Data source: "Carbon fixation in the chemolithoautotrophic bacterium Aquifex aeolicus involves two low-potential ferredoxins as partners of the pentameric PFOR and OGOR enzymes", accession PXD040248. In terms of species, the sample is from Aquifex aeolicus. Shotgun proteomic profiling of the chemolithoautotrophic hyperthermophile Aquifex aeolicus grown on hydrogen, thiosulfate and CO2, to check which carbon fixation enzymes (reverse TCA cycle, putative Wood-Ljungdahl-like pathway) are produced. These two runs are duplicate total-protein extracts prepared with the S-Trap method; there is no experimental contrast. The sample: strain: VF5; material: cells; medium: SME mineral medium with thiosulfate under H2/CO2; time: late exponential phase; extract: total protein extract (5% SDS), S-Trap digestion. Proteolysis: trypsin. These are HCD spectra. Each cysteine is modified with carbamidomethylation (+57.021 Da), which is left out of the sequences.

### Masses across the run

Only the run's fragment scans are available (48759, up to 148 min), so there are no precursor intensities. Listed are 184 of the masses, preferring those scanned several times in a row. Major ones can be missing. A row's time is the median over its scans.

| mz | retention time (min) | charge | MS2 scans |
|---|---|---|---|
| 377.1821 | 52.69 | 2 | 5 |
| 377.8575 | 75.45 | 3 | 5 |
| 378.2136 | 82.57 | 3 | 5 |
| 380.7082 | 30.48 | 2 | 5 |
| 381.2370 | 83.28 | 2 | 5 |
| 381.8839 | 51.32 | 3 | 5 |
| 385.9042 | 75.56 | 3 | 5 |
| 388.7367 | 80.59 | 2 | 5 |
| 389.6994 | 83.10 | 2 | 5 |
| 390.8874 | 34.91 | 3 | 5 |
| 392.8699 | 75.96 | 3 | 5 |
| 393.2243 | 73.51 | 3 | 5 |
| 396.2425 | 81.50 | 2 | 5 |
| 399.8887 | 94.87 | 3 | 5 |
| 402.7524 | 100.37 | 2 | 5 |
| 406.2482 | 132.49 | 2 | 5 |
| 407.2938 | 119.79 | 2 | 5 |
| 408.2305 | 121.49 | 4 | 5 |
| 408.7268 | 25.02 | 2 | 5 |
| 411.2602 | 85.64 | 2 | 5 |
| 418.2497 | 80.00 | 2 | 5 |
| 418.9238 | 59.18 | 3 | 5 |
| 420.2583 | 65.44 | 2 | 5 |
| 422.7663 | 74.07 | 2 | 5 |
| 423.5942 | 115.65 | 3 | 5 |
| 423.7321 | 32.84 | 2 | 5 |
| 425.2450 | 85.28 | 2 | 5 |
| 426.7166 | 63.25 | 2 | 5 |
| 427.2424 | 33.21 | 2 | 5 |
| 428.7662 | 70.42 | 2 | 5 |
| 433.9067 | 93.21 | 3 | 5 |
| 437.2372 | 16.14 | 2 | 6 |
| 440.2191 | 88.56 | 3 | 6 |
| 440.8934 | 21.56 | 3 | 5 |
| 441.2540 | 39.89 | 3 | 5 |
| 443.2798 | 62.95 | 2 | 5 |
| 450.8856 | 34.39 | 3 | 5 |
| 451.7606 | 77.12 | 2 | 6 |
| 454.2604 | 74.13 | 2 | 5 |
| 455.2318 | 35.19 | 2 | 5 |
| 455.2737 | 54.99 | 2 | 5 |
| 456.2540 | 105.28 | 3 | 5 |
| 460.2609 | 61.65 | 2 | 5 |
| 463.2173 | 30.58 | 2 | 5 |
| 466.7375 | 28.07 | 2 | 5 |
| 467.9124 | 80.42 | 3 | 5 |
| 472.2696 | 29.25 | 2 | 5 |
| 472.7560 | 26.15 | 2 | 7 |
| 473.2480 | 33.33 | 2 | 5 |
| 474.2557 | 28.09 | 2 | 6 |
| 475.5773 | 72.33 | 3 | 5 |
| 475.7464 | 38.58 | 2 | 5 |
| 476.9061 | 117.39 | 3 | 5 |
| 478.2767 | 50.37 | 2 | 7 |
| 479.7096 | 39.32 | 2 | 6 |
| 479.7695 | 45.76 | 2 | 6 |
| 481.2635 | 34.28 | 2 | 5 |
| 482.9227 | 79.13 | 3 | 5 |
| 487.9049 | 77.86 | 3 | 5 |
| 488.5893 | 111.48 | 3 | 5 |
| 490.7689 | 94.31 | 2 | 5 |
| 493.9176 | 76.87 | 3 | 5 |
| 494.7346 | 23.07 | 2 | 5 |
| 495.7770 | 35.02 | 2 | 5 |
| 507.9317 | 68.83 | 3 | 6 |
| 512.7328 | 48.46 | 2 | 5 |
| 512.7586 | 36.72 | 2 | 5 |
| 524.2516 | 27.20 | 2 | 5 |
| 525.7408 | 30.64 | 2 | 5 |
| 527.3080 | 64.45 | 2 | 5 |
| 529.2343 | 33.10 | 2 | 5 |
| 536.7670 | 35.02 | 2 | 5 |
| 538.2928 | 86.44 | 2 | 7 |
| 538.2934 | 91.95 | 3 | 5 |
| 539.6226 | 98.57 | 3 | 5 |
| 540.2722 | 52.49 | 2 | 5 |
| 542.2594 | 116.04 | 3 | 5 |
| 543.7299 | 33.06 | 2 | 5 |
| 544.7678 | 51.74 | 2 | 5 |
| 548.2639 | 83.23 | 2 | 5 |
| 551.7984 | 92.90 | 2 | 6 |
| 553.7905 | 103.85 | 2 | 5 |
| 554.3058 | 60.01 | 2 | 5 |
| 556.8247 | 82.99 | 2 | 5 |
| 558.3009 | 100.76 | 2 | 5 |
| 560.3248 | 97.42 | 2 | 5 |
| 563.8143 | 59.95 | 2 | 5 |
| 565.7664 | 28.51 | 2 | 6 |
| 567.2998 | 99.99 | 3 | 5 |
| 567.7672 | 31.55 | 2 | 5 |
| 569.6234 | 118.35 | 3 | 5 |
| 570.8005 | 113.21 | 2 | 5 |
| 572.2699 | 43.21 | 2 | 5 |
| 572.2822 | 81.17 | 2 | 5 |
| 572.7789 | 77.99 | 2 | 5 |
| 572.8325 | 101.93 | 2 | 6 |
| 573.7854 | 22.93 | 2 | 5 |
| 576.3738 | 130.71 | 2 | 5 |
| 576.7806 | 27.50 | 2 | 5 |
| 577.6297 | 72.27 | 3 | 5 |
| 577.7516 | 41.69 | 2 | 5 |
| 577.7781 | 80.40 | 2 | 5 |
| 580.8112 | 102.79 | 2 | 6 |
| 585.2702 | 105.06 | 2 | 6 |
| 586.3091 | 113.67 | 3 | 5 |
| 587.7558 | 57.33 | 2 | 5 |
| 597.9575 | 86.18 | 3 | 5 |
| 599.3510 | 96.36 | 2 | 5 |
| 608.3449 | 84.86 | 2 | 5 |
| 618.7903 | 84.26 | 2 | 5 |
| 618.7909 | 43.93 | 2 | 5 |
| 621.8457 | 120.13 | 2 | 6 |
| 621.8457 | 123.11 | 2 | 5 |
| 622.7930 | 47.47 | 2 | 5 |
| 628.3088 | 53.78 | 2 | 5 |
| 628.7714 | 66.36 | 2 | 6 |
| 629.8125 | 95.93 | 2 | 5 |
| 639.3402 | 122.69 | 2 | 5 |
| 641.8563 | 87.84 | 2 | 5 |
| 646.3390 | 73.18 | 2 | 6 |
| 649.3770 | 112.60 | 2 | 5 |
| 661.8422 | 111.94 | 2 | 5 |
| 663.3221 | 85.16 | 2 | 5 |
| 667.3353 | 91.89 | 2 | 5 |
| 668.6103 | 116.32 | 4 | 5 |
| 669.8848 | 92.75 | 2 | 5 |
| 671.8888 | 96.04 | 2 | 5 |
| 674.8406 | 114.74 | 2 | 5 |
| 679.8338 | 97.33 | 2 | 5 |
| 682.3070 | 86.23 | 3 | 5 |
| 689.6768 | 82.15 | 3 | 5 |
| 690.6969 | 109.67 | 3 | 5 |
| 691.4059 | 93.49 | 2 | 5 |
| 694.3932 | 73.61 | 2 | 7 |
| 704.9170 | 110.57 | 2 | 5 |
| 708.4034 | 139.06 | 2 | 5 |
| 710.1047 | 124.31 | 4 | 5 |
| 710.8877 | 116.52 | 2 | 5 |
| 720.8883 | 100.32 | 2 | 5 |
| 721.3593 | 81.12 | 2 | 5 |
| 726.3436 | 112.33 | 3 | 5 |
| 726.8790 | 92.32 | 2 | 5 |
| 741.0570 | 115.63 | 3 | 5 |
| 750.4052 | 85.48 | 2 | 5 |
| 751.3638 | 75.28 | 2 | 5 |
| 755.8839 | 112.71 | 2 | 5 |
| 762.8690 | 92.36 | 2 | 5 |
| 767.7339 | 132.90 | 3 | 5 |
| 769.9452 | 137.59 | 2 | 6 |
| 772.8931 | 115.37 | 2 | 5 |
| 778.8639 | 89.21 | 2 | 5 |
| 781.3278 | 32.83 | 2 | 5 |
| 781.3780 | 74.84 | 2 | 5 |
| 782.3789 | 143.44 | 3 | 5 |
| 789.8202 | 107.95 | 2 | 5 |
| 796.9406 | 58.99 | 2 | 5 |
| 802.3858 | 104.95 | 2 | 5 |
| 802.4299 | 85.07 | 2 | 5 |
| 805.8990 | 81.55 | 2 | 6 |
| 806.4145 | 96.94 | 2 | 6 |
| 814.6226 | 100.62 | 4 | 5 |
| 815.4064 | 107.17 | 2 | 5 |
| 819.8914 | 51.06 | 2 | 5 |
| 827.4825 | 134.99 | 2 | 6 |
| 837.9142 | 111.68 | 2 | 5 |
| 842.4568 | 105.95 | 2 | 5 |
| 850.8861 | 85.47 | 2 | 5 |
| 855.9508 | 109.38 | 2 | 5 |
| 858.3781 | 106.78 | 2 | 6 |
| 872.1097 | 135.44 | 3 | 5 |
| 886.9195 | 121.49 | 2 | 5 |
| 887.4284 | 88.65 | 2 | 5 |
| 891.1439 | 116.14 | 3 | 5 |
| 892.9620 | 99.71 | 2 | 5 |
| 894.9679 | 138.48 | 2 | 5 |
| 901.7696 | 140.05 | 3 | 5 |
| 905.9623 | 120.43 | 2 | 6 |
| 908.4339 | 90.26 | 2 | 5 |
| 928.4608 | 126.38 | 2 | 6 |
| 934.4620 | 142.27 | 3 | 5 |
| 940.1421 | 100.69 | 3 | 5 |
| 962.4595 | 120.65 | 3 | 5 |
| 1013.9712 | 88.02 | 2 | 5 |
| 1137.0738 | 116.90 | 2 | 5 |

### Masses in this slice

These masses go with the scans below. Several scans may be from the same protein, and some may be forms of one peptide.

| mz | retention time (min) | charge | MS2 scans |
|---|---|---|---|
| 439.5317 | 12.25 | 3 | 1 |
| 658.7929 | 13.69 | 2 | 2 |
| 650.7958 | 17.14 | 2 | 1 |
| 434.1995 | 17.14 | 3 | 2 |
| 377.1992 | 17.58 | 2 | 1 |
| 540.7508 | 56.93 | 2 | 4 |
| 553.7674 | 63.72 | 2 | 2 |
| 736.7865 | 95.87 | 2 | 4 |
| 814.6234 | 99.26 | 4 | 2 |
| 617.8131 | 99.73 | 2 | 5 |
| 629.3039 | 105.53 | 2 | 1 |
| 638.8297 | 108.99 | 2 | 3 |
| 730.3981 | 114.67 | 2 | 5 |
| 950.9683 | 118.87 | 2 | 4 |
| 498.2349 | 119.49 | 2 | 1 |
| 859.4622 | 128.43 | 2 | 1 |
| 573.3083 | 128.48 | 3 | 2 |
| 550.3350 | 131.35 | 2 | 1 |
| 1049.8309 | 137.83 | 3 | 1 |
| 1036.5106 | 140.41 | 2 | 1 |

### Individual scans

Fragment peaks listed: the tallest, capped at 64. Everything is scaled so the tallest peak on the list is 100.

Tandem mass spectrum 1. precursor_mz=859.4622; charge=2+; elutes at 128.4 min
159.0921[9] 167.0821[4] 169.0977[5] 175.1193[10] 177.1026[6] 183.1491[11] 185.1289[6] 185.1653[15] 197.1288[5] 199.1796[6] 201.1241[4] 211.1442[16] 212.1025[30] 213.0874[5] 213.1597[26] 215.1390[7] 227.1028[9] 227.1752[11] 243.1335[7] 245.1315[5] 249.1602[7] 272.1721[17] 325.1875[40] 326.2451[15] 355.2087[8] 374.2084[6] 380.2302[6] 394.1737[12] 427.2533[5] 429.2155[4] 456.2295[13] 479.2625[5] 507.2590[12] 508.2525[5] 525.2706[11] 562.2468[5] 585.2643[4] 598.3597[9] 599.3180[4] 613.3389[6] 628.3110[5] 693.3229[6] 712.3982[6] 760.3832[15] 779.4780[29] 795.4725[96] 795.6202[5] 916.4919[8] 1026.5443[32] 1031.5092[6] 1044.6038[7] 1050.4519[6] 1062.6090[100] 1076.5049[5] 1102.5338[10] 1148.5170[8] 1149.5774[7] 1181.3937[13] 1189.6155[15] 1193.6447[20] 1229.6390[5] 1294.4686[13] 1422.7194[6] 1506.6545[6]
Fragment annotation: 355.21 = y3 +AHK | 779.48 = y7 | 1062.61 = y9 +PW | 1193.64 = y10 +M | 525.27 = b5 | 1149.58 = b10 | 1044.60 = y9-18 | 394.17 = b4-18 | 507.26 = b5-18 | 325.19 = int PNL | 456.23 = int PNLM | 159.09 = immonium W
Peptide: EAPNLMPWPITIAHK
How sure: 90%

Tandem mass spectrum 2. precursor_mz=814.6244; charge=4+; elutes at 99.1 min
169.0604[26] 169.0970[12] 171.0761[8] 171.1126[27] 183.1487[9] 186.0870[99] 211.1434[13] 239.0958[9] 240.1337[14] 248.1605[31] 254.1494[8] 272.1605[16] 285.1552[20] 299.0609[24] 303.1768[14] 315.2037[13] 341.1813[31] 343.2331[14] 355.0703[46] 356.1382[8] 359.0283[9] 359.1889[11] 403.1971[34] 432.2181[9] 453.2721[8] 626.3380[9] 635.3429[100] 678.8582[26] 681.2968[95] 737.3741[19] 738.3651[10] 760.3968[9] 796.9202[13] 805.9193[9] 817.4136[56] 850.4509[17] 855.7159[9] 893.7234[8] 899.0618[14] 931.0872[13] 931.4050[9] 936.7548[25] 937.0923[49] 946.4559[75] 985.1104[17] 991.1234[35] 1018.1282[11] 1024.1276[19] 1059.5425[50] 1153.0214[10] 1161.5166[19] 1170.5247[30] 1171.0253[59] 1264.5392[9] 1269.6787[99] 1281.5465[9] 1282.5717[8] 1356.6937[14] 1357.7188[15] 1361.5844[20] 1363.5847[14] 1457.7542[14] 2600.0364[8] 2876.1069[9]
Fragment annotation: no assignments
Peptide: no peptide assigned
A peptide near this m/z would explain some peaks: AVTSPLLEGNTIEGAR [z=2] - 171.11 = b2 | 272.16 = b3 | 303.18 = y3 | 432.22 = y4 | 760.40 = y7 | 817.41 = y8 | 946.46 = y9 | 1059.54 = y10 | 1269.68 = y12 | 1457.75 = y14

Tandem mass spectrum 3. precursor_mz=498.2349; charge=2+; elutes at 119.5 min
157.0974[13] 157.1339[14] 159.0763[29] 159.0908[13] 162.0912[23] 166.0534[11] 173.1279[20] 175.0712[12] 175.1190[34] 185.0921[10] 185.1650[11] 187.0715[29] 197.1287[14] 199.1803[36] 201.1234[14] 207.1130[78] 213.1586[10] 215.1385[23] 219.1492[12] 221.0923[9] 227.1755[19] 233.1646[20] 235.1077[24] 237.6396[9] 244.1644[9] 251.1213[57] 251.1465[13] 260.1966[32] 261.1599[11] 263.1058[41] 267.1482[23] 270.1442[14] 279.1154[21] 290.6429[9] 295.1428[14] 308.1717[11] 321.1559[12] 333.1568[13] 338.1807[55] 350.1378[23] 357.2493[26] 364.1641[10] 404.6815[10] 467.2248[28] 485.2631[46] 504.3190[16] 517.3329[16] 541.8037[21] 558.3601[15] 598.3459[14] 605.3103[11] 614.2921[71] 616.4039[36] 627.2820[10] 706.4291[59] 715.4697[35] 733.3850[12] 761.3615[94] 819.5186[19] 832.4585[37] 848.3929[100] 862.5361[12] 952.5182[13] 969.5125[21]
Fragment annotation: 175.12 = y1 +R | 338.18 = y2 +Y | 467.22 = y3 +E | 614.29 = y4 +F | 761.36 = y5 +F | 848.39 = y6 +S | 235.11 = b2 +FS | 321.16 = y2-17 | 364.16 = b3-18 | 207.11 = a2
Peptide: FSFFEYR
How sure: 99%
Looks chimeric with: GEILLHVNDFPLK [z=3] - 187.07 = b2 | 260.20 = y2 | 357.25 = y3 | 504.32 = y4 | 733.39 = y6 | 832.46 = y7 | 969.51 = y8

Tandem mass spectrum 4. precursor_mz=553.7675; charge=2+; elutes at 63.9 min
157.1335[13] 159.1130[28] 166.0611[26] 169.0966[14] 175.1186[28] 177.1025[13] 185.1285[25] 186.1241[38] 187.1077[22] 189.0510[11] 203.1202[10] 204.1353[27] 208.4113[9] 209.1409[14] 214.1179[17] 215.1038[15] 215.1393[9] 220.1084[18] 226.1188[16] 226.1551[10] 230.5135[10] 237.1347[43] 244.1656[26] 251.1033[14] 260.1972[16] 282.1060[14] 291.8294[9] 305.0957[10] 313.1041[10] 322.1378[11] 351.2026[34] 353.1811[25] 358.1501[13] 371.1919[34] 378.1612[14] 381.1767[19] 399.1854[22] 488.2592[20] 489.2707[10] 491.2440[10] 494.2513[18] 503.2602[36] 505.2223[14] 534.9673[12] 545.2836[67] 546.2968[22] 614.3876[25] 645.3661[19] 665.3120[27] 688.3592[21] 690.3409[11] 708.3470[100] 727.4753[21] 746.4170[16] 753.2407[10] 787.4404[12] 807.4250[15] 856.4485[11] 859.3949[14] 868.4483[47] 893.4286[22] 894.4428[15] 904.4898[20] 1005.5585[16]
Fragment annotation: 204.14 = y2 +GK | 351.20 = y3 +F | 488.26 = y4 +H | 545.28 = y5 +G | 708.35 = y6 +Y | 807.43 = y7 +V | 894.44 = y8 +S | 399.19 = b4 | 186.12 = y2-18 | 187.11 = y2-17 | 282.11 = b3-18 | 381.18 = b4-18 | 371.19 = a4 | 358.15 = int YGH | 505.22 = int YGHF
Peptide: [-17.0265]-QTSVYGHFGK
How sure: 99%

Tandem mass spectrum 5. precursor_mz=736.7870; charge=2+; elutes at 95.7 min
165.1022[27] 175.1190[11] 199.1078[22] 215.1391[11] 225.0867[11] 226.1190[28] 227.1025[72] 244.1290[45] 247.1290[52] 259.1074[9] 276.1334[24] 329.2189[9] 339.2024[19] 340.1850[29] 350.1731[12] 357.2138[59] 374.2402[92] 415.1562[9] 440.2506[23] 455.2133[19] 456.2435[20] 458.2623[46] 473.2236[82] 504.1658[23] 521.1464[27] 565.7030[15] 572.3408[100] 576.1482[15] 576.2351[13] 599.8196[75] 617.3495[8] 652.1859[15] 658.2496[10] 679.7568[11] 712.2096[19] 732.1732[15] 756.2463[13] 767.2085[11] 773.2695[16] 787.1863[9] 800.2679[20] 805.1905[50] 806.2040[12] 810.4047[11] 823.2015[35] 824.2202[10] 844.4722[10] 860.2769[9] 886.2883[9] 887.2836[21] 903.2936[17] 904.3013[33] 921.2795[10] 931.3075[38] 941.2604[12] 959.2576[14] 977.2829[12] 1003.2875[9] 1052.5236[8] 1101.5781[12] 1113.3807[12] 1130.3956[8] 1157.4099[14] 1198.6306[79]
Fragment annotation: no assignments
Peptide: unidentified

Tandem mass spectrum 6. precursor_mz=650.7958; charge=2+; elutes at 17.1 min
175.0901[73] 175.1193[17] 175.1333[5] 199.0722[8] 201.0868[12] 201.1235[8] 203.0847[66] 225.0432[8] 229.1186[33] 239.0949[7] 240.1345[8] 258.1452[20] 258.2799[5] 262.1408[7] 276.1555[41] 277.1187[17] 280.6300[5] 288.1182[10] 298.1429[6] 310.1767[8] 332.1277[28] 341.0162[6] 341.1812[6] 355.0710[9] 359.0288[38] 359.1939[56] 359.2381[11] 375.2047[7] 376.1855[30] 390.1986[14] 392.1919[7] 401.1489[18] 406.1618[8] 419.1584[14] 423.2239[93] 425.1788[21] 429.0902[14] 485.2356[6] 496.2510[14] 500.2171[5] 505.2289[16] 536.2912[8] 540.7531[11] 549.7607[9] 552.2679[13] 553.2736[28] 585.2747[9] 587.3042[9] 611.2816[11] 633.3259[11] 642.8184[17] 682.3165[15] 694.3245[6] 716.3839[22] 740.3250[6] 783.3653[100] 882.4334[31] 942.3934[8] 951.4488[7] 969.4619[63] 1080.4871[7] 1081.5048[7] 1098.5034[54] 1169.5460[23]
Fragment annotation: 262.14 = y2 +DK | 359.19 = y3 +P | 496.25 = y4 +H | 553.27 = y5 +G | 682.32 = y6 +E | 783.37 = y7 +T | 882.43 = y8 +V | 969.46 = y9 +S | 485.24 = y9^2+ | 1098.50 = y10 +E | 549.76 = y10^2+ | 1169.55 = y11 +A | 585.27 = y11^2+ | 203.08 = b2 +MA | 332.13 = b3 +E | 419.16 = b4 +S | 942.39 = b9 | 341.18 = y3-18 | 951.45 = y9-18 | 1080.49 = y10-18 | 540.75 = y10-18^2+ | 401.15 = b4-18 | 500.22 = b5-18 | 175.09 = a2 | 201.09 = int AE | 201.12 = int VT | 288.12 = int AES | 425.18 = int TEGH
Peptide: MAESVTEGHPDK
How sure: 99%

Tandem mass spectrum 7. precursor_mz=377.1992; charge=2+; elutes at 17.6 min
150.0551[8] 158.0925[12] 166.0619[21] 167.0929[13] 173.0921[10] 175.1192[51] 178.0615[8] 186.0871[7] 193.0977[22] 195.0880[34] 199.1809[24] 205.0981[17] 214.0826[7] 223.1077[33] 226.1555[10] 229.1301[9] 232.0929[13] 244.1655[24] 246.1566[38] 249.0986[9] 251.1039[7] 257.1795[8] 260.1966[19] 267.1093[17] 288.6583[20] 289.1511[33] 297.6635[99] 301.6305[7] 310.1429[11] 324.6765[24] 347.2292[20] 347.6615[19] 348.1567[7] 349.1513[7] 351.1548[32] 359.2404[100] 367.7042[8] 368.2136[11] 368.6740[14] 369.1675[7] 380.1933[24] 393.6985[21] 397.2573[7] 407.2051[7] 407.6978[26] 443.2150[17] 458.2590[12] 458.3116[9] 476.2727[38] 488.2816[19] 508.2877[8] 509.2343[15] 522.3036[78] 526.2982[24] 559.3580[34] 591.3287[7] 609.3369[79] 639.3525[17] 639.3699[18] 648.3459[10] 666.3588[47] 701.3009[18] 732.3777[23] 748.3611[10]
Fragment annotation: 175.12 = y1 +R | 246.16 = y2 +A | 359.24 = y3 +L | 522.30 = y4 +Y | 609.34 = y5 +S | 666.36 = y6 +G | 232.09 = b3 +SGS | 158.09 = y1-17 | 229.13 = y2-17 | 591.33 = y5-18 | 648.35 = y6-18 | 324.68 = y6-18^2+ | 214.08 = b3-18
Peptide: SGSYLAR
How sure: 99%

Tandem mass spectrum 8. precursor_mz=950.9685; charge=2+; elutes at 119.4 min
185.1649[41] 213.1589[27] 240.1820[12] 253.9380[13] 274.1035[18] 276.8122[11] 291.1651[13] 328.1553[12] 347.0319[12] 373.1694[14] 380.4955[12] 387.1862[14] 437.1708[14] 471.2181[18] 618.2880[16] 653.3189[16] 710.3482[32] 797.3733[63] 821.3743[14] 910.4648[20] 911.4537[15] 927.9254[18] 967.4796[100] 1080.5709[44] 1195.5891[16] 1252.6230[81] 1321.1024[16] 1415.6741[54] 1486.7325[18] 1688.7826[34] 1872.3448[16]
Fragment annotation: 291.17 = y3 +SGK | 653.32 = y7 | 710.35 = y8 +G | 797.37 = y9 +S | 910.46 = y10 +L | 967.48 = y11 +G | 1080.57 = y12 +I | 1195.59 = y13 +D | 1252.62 = y14 +G | 1415.67 = y15 +Y | 1486.73 = y16 +A | 1688.78 = y18 +SD | 213.16 = b2 +IV | 821.37 = b8 | 618.29 = y14-17^2+ | 185.16 = a2 | 274.10 = int SDA | 373.17 = int VSDA
Peptide: IVSDAYGDIGLSGGSAFSGK
How sure: 99%

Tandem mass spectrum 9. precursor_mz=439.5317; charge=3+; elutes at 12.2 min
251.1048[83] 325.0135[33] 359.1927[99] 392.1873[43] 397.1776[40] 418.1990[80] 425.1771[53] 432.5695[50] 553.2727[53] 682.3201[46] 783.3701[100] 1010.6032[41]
Against scan 6, this peptide measures about 16.00 Da heavier. Recurring here: that scan's y3, y5, y6 and y7.
Fragment annotation: 359.19 = y3 +PDK | 553.27 = y5 +GH | 682.32 = y6 +E | 783.37 = y7 +T | 392.19 = y7^2+ | 418.20 = precursor-64^3+ | 425.18 = int TEGH
Peptide: M[+15.9949]AESVTEGHPDK
How sure: 90%

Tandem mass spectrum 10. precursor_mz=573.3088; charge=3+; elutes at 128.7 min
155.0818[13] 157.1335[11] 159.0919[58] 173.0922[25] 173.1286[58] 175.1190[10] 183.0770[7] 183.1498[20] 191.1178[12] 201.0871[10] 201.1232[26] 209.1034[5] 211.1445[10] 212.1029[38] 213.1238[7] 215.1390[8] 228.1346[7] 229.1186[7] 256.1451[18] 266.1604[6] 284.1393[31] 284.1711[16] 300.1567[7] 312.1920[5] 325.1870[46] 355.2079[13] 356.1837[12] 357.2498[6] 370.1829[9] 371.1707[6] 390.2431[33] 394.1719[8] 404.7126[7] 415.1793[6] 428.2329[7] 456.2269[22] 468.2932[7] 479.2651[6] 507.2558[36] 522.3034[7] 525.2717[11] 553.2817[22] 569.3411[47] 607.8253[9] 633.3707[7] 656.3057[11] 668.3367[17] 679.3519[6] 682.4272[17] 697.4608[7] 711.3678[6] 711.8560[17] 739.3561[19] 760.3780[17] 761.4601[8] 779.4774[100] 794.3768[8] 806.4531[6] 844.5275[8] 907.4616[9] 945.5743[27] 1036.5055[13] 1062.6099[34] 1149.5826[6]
Same neutral mass as scan 1, in a different charge state and at about the same time. Recurring here: that scan's b5, b10, y3, y7 and y9.
Fragment annotation: 284.17 = y2 +HK | 355.21 = y3 +A | 468.29 = y4 +I | 569.34 = y5 +T | 682.43 = y6 +I | 779.48 = y7 +P | 390.24 = y7^2+ | 1062.61 = y9 +PW | 201.09 = b2 +EA | 525.27 = b5 +PNL | 656.31 = b6 +M | 1036.51 = b9 +PWP | 1149.58 = b10 +I | 266.16 = y2-18 | 761.46 = y7-18 | 183.08 = b2-18 | 394.17 = b4-18 | 507.26 = b5-18 | 173.09 = a2 | 183.15 = int PI-28 | 209.10 = int AH | 211.14 = int PI | 212.10 = int PN | 215.14 = int IT | 228.13 = int NL | 256.15 = int PW-28 | 284.14 = int PW | 312.19 = int PIT | 325.19 = int PNL | 415.18 = int MPW | 456.23 = int PNLM | 553.28 = int PNLMP | 633.37 = int PITIAH | 739.36 = int PNLMPW | 159.09 = immonium W
Peptide: EAPNLMPWPITIAHK
How sure: 99%

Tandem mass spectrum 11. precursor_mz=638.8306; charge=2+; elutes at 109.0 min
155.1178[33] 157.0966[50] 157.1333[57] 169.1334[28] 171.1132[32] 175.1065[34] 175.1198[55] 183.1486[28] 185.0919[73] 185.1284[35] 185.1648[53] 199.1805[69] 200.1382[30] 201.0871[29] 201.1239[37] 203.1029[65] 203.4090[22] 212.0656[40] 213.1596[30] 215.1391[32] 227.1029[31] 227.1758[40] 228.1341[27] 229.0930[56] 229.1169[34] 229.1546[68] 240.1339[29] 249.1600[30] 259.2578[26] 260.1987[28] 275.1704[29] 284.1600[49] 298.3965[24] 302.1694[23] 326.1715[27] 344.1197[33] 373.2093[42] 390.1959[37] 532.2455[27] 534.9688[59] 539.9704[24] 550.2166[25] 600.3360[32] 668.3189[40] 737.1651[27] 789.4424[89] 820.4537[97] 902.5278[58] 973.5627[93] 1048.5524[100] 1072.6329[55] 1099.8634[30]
Fragment annotation: 390.20 = y4 | 820.45 = y8 | 1048.55 = y10 +DL | 229.09 = b2 +NN | 344.12 = b3 +D | 373.21 = y7-18^2+ | 212.07 = b2-17
Peptide: NNDLGIFIAGDK
How sure: 90%

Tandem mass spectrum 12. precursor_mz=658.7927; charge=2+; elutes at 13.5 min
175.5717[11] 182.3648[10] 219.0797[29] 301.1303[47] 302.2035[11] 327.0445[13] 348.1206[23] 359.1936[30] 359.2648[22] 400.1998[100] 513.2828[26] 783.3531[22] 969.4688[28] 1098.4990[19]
Relative to scan 6, this peptide measures about 15.99 Da heavier. Recurring here: scan 6's y3, y7, y9 and y10. Shifted by that mass: scan 6's b2 to 219.08, b3 to 348.12.
Fragment annotation: 359.19 = y3 +PDK | 783.35 = y7 | 969.47 = y9 +SV | 1098.50 = y10 +E | 219.08 = b2 +M[+15.9949]A | 348.12 = b3 +E
Peptide: M[+15.9949]AESVTEGHPDK
How sure: 90%

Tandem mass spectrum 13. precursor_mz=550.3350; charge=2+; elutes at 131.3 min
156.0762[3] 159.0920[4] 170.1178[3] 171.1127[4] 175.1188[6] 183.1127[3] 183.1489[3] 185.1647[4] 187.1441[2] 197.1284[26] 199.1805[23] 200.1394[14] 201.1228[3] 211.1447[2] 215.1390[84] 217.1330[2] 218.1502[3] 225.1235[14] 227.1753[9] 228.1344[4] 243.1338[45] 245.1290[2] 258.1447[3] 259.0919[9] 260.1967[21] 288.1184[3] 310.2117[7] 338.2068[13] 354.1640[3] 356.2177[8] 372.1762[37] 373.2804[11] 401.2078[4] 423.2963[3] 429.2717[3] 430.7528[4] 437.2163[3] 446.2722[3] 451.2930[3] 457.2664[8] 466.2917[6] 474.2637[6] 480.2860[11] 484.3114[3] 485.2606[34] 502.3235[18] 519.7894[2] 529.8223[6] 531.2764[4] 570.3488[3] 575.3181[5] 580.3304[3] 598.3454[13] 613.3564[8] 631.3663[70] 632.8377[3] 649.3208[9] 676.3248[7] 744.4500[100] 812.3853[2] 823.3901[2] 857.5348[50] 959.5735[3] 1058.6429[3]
Fragment annotation: 260.20 = y2 +IK | 373.28 = y3 +I | 502.32 = y4 +E | 631.37 = y5 +E | 744.45 = y6 +I | 857.53 = y7 +I | 429.27 = y7^2+ | 243.13 = b2 +EL | 356.22 = b3 +I | 598.35 = b5 +IE | 484.31 = y4-18 | 613.36 = y5-18 | 225.12 = b2-18 | 338.21 = b3-18 | 451.29 = b4-18 | 580.33 = b5-18 | 215.14 = a2 | 570.35 = a5 | 199.18 = int LI-28 | 227.18 = int LI | 259.09 = int EE | 354.16 = int IEE-18 | 372.18 = int IEE | 485.26 = int IIEE
Peptide: ELIIEEIIK
How sure: 99%

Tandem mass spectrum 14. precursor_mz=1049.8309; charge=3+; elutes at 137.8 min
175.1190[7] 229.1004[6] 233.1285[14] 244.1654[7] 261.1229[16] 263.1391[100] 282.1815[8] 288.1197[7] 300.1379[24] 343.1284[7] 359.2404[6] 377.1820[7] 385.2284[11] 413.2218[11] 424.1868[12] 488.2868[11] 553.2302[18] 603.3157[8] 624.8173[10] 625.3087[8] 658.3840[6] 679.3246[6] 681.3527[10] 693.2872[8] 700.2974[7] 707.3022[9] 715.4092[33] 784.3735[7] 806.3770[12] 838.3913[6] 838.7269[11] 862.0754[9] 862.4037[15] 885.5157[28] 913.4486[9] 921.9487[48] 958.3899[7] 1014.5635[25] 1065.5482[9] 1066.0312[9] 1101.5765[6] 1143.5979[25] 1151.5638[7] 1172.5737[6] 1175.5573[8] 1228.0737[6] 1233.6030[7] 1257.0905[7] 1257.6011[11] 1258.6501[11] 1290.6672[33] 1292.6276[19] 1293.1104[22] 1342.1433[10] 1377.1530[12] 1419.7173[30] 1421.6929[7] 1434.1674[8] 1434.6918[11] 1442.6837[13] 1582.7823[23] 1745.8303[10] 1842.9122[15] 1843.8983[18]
Fragment annotation: no assignments
Peptide: no reliable match
A peptide near this m/z would explain some peaks: VGVPYYEFEEGLGAVEIAR [z=2] - 175.12 = y1 | 359.24 = y3 | 658.38 = y6 | 715.41 = y7 | 885.52 = y9 | 1014.56 = y10 | 1143.60 = y11 | 1290.67 = y12 | 1419.72 = y13 | 1582.78 = y14 | 1745.83 = y15

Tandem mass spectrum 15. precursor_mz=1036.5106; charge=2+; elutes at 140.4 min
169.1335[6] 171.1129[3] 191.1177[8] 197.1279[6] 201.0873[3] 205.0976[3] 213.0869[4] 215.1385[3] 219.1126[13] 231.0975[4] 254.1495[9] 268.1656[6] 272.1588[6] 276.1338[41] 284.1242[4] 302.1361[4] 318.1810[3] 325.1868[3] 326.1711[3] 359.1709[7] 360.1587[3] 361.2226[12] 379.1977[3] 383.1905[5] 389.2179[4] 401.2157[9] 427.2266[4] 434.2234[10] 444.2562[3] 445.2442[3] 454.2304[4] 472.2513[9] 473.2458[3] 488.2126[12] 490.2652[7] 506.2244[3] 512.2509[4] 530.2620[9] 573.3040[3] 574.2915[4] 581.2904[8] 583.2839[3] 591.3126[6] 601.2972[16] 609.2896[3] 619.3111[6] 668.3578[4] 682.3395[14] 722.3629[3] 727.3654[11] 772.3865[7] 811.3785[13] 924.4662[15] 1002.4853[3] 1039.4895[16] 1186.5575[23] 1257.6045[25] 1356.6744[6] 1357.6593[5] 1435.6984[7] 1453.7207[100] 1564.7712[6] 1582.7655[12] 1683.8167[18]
Fragment annotation: 434.22 = y4 | 581.29 = y5 +F | 682.34 = y6 +T | 811.38 = y7 +E | 924.47 = y8 +I | 1039.49 = y9 +D | 1186.56 = y10 +F | 1257.60 = y11 +A | 1356.67 = y12 +V | 1453.72 = y13 +P | 727.37 = y13^2+ | 1582.77 = y14 +E | 1683.82 = y15 +T | 219.11 = b2 +AF | 276.13 = b3 +G | 389.22 = b4 +L | 490.27 = b5 +T | 619.31 = b6 +E | 1435.70 = y13-18 | 1564.77 = y14-18 | 472.25 = b5-18 | 601.30 = b6-18 | 191.12 = a2 | 361.22 = a4 | 591.31 = a6 | 169.13 = int PV-28 | 171.11 = int GL | 197.13 = int PV | 205.10 = int FG | 213.09 = int TE-18 | 215.14 = int LT | 231.10 = int TE | 254.15 = int GLT-18 | 268.17 = int PVA | 272.16 = int GLT | 318.18 = int FGL | 326.17 = int EPV | 530.26 = int PVAFD
Peptide: AFGLTEPVAFDIETFGTEK
How sure: 99%

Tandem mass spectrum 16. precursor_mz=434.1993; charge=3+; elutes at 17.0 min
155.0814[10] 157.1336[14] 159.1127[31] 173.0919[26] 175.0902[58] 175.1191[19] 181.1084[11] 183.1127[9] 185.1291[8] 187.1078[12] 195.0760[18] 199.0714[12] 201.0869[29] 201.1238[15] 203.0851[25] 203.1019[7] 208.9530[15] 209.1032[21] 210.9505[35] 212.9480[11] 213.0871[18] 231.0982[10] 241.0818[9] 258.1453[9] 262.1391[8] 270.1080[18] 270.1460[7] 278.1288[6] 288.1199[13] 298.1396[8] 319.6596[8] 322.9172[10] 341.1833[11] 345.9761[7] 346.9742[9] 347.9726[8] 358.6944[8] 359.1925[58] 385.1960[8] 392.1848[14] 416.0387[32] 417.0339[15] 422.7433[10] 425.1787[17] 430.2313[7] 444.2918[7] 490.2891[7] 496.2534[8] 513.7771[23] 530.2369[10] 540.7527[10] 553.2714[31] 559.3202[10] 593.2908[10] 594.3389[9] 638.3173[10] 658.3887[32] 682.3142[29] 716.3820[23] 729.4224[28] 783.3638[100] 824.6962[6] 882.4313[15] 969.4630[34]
Same neutral mass as scan 6, in a different charge state and at about the same time. The peaks in common include that scan's y2, y3, y4, y5, y6, y7, y8 and y9.
Fragment annotation: 262.14 = y2 +DK | 359.19 = y3 +P | 496.25 = y4 +H | 553.27 = y5 +G | 682.31 = y6 +E | 783.36 = y7 +T | 392.18 = y7^2+ | 882.43 = y8 +V | 969.46 = y9 +S | 203.09 = b2 +MA | 341.18 = y3-18 | 540.75 = y10-18^2+ | 175.09 = a2 | 270.11 = int AES-18 | 288.12 = int AES | 425.18 = int TEGH
Peptide: MAESVTEGHPDK
How sure: 99%

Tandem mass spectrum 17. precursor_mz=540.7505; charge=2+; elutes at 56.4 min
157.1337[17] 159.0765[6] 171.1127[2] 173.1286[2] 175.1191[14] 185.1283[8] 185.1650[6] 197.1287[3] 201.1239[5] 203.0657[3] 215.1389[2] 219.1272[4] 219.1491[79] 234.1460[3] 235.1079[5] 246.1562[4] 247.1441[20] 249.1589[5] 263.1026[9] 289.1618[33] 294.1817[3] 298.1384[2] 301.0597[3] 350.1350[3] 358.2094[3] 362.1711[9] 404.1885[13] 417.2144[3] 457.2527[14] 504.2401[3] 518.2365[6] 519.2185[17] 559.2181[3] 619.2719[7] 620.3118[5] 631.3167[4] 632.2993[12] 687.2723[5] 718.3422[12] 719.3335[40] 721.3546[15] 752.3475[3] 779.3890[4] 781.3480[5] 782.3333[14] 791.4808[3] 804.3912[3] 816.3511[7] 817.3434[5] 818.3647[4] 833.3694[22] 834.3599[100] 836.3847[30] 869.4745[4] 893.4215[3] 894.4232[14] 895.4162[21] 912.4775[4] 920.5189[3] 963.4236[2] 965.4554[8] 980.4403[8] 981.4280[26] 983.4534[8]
Fragment annotation: no assignments
Peptide: unassigned

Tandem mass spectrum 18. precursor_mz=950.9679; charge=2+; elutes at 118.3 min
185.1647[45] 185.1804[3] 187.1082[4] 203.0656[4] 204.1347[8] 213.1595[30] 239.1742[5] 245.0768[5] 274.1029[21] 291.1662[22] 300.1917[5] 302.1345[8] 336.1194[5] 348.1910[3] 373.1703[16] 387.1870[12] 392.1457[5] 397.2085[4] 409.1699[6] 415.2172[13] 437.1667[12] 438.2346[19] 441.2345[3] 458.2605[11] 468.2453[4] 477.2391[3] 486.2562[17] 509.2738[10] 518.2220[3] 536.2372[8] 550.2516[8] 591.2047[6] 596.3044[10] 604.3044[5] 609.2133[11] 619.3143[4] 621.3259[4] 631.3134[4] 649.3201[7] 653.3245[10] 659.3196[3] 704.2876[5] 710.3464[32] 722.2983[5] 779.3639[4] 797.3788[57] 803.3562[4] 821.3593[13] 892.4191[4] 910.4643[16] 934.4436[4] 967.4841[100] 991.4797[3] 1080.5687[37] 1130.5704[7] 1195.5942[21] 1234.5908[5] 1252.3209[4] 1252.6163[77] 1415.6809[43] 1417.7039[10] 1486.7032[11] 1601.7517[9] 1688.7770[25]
The same precursor as scan 8. Recurring here: that scan's y9, y10, y11, y12, y13, y14, y15 and y18.
Fragment annotation: 204.13 = y2 +GK | 291.17 = y3 +S | 438.23 = y4 +F | 509.27 = y5 +A | 596.30 = y6 +S | 653.32 = y7 +G | 710.35 = y8 +G | 797.38 = y9 +S | 910.46 = y10 +L | 967.48 = y11 +G | 1080.57 = y12 +I | 1195.59 = y13 +D | 1252.62 = y14 +G | 1415.68 = y15 +Y | 1601.75 = y17 +DA | 1688.78 = y18 +S | 213.16 = b2 +IV | 300.19 = b3 +S | 415.22 = b4 +D | 486.26 = b5 +A | 649.32 = b6 +Y | 934.44 = b9 +GDI | 991.48 = b10 +G | 187.11 = y2-17 | 779.36 = y9-18 | 397.21 = b4-18 | 468.25 = b5-18 | 631.31 = b6-18 | 803.36 = b8-18 | 185.16 = a2 | 458.26 = a5 | 621.33 = a6 | 203.07 = int SD | 274.10 = int SDA | 302.13 = int VSD | 336.12 = int YGD | 373.17 = int VSDA | 437.17 = int SDAY
Peptide: IVSDAYGDIGLSGGSAFSGK
How sure: 99%

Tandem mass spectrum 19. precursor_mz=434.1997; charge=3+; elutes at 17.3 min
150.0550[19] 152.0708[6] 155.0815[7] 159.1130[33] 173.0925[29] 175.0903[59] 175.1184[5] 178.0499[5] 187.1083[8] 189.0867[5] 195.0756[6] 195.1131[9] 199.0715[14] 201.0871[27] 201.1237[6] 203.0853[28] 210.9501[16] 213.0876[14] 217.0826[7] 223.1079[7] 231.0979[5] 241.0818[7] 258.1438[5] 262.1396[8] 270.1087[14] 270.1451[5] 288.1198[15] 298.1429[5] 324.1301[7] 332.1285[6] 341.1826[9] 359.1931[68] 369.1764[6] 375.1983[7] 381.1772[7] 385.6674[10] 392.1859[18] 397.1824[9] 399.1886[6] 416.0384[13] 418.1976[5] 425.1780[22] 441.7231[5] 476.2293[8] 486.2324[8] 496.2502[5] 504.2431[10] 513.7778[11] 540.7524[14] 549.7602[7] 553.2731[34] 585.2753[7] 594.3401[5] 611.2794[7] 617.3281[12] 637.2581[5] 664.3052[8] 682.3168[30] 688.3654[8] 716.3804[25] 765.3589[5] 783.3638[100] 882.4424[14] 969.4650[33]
The same neutral mass as scan 6, at another charge and at about the same time. Shared peaks include that scan's y3, y4, y5, y6, y7, y9, y10^2+ and y11^2+.
Fragment annotation: 262.14 = y2 +DK | 359.19 = y3 +P | 496.25 = y4 +H | 553.27 = y5 +G | 682.32 = y6 +E | 783.36 = y7 +T | 392.19 = y7^2+ | 441.72 = y8^2+ +V | 969.47 = y9 +S | 549.76 = y10^2+ +E | 585.28 = y11^2+ +A | 203.09 = b2 +MA | 332.13 = b3 +E | 341.18 = y3-18 | 664.31 = y6-18 | 765.36 = y7-18 | 476.23 = y9-18^2+ | 540.75 = y10-18^2+ | 175.09 = a2 | 159.11 = int SV-28 | 173.09 = int AE-28 | 187.11 = int SV | 189.09 = int ES-28 | 199.07 = int ES-18 | 201.09 = int AE | 201.12 = int VT | 213.09 = int PD | 217.08 = int ES | 231.10 = int TE | 270.11 = int AES-18 | 288.12 = int AES | 324.13 = int EGH | 425.18 = int TEGH
Peptide: MAESVTEGHPDK
How sure: 99%

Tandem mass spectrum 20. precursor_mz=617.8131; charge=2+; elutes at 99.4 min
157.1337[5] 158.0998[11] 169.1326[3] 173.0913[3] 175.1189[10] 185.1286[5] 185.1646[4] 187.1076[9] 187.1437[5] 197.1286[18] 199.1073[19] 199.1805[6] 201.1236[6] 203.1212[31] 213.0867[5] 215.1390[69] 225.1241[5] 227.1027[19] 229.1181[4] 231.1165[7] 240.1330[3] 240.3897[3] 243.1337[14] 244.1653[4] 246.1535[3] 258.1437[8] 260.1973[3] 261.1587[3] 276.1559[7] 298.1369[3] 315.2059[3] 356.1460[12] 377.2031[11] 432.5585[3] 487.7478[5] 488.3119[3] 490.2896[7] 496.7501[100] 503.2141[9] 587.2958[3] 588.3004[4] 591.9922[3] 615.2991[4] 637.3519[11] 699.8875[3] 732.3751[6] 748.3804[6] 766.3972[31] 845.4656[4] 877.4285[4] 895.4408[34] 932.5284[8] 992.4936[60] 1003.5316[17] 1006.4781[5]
Fragment annotation: 276.16 = y2 +EK | 377.20 = y3 +T | 490.29 = y4 +L | 637.35 = y5 +F | 766.40 = y6 +E | 895.44 = y7 +E | 992.49 = y8 +P | 496.75 = y8^2+ | 243.13 = b2 +EI | 258.14 = y2-18 | 748.38 = y6-18 | 877.43 = y7-18 | 487.75 = y8-18^2+ | 225.12 = b2-18 | 215.14 = a2 | 199.11 = int PE-28 | 227.10 = int PE | 261.16 = int FL | 356.15 = int PEE | 503.21 = int PEEF
Peptide: EIPEEFLTEK
How sure: 99%

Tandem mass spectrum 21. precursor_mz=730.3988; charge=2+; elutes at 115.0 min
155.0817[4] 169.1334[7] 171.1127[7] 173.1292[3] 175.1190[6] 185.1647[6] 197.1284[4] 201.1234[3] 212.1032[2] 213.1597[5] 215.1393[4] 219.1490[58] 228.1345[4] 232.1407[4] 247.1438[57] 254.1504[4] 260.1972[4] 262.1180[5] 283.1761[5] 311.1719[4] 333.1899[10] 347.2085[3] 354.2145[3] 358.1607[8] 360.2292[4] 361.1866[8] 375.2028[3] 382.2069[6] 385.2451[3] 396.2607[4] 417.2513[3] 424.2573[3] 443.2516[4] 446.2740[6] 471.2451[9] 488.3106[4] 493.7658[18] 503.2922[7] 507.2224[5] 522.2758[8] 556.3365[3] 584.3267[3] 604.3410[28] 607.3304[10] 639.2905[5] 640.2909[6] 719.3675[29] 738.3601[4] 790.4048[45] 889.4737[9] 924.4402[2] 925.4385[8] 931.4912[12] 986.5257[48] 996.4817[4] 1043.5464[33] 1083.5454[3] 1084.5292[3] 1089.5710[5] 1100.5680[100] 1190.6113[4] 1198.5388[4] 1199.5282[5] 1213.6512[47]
Fragment annotation: 175.12 = y1 +R | 232.14 = y2 +G | 333.19 = y3 +T | 446.27 = y4 +L | 503.29 = y5 +G | 604.34 = y6 +T | 719.37 = y7 +D | 790.40 = y8 +A | 889.47 = y9 +V | 986.53 = y10 +P | 493.77 = y10^2+ | 1043.55 = y11 +G | 522.28 = y11^2+ | 1100.57 = y12 +G | 1213.65 = y13 +I | 607.33 = y13^2+ | 247.14 = b2 +FV | 360.23 = b3 +I | 417.25 = b4 +G | 1083.55 = y12-17 | 219.15 = a2 | 155.08 = int GP | 169.13 = int PV-28 | 171.11 = int IG | 185.16 = int VI-28 | 197.13 = int PV | 212.10 = int GGP | 213.16 = int VI | 215.14 = int LT | 228.13 = int IGG | 254.15 = int GPV | 311.17 = int GGPV
Peptide: FVIGGPVADTGLTGR
How sure: 99%

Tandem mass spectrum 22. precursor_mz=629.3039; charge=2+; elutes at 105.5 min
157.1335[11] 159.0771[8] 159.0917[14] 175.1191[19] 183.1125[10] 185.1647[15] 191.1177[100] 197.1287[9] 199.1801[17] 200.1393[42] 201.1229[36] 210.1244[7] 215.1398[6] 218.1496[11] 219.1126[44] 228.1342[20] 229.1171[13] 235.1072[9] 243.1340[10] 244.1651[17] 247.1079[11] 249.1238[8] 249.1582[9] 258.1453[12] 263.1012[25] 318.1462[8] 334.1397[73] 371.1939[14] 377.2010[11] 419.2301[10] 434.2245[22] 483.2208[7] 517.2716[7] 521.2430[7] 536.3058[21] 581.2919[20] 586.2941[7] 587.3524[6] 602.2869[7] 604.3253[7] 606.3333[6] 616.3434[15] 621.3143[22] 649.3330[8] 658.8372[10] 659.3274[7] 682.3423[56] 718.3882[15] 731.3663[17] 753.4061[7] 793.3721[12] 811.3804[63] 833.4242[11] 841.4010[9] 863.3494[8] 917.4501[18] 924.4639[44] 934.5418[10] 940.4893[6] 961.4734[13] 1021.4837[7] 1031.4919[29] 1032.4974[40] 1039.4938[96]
Compared with scan 15, the neutral mass is about 814.41 Da lighter. Shared peaks include that scan's b2, y4, y5, y6, y7, y8 and y9.
Fragment annotation: 377.20 = y3 +TEK | 434.22 = y4 +G | 581.29 = y5 +F | 682.34 = y6 +T | 811.38 = y7 +E | 924.46 = y8 +I | 1039.49 = y9 +D | 219.11 = b2 +AF | 334.14 = b3 +D | 258.15 = y2-18 | 793.37 = y7-18 | 1021.48 = y9-18 | 191.12 = a2 | 159.08 = int GT | 201.12 = int DI-28 | 215.14 = int IE-28 | 229.12 = int DI | 235.11 = int FD-28 | 243.13 = int IE | 249.12 = int TF | 263.10 = int FD
Peptide: AFDIETFGTEK
How sure: 99%

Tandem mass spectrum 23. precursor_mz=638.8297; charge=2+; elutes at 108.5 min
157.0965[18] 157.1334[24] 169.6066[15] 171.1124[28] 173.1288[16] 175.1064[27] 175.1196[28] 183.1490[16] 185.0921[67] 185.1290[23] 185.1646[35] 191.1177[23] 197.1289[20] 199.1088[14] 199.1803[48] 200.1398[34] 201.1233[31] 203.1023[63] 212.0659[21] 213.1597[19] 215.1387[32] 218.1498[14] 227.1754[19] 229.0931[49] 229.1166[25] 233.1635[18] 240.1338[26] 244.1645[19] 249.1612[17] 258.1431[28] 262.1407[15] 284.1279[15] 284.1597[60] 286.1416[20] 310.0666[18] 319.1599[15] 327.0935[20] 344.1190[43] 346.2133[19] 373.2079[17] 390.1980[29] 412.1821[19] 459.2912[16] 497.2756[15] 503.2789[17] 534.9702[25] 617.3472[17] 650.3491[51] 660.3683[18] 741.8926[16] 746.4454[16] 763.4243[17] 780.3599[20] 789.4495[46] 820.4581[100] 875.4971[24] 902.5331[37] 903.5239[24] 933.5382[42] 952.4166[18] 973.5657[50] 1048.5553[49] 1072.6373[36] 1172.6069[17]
Same precursor as scan 11 and at about the same time. Recurring here: scan 11's b2, b3, y4, y8 and y10.
Fragment annotation: 262.14 = y2 +DK | 319.16 = y3 +G | 390.20 = y4 +A | 503.28 = y5 +I | 650.35 = y6 +F | 763.42 = y7 +I | 820.46 = y8 +G | 933.54 = y9 +L | 1048.56 = y10 +D | 229.09 = b2 +NN | 344.12 = b3 +D | 212.07 = b2-17 | 327.09 = b3-17 | 286.14 = int DLG
Peptide: NNDLGIFIAGDK
How sure: 99%

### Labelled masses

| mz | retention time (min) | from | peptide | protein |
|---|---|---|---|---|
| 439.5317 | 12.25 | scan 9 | M[+15.9949]AESVTEGHPDK | metK |
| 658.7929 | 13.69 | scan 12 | M[+15.9949]AESVTEGHPDK | metK |
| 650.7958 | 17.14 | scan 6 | MAESVTEGHPDK | metK |
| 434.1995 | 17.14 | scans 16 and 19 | MAESVTEGHPDK | metK |
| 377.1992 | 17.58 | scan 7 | SGSYLAR | metK |
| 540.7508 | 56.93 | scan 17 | unknown | - |
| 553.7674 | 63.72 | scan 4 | [-17.0265]-QTSVYGHFGK | metK |
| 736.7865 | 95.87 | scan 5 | unknown | - |
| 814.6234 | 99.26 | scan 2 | unknown | - |
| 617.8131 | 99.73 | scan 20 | EIPEEFLTEK | metK |
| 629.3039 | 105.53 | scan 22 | AFDIETFGTEK | metK |
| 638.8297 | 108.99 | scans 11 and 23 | NNDLGIFIAGDK | aq_aa25 |
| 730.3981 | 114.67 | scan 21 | FVIGGPVADTGLTGR | metK |
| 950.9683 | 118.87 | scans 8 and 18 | IVSDAYGDIGLSGGSAFSGK | metK |
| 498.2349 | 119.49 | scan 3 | FSFFEYR | aq_aa25 |
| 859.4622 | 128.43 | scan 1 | EAPNLMPWPITIAHK | metK |
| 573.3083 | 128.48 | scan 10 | EAPNLMPWPITIAHK | metK |
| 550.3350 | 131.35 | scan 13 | ELIIEEIIK | metK |
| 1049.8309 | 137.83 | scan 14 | unknown | - |
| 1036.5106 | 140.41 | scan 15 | AFGLTEPVAFDIETFGTEK | metK |

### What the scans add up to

- Scans 1, 4, 6, 7, 8, 9, 10, 12, 13, 15, 16, 18, 19, 20, 21 and 22: 10 peptides of S-adenosylmethionine synthase (metK, O67222). These scans cover residues 6-17, 124-138, 195-203, 205-214, 225-239, 241-260, 268-274, 296-314 and 348-357 of its 376 residues.
- Scans 3, 11 and 23: 2 peptides of Uncharacterized protein aq_aa25 (aq_aa25, O66416). These scans cover residues 88-94 and 104-115 of its 206 residues.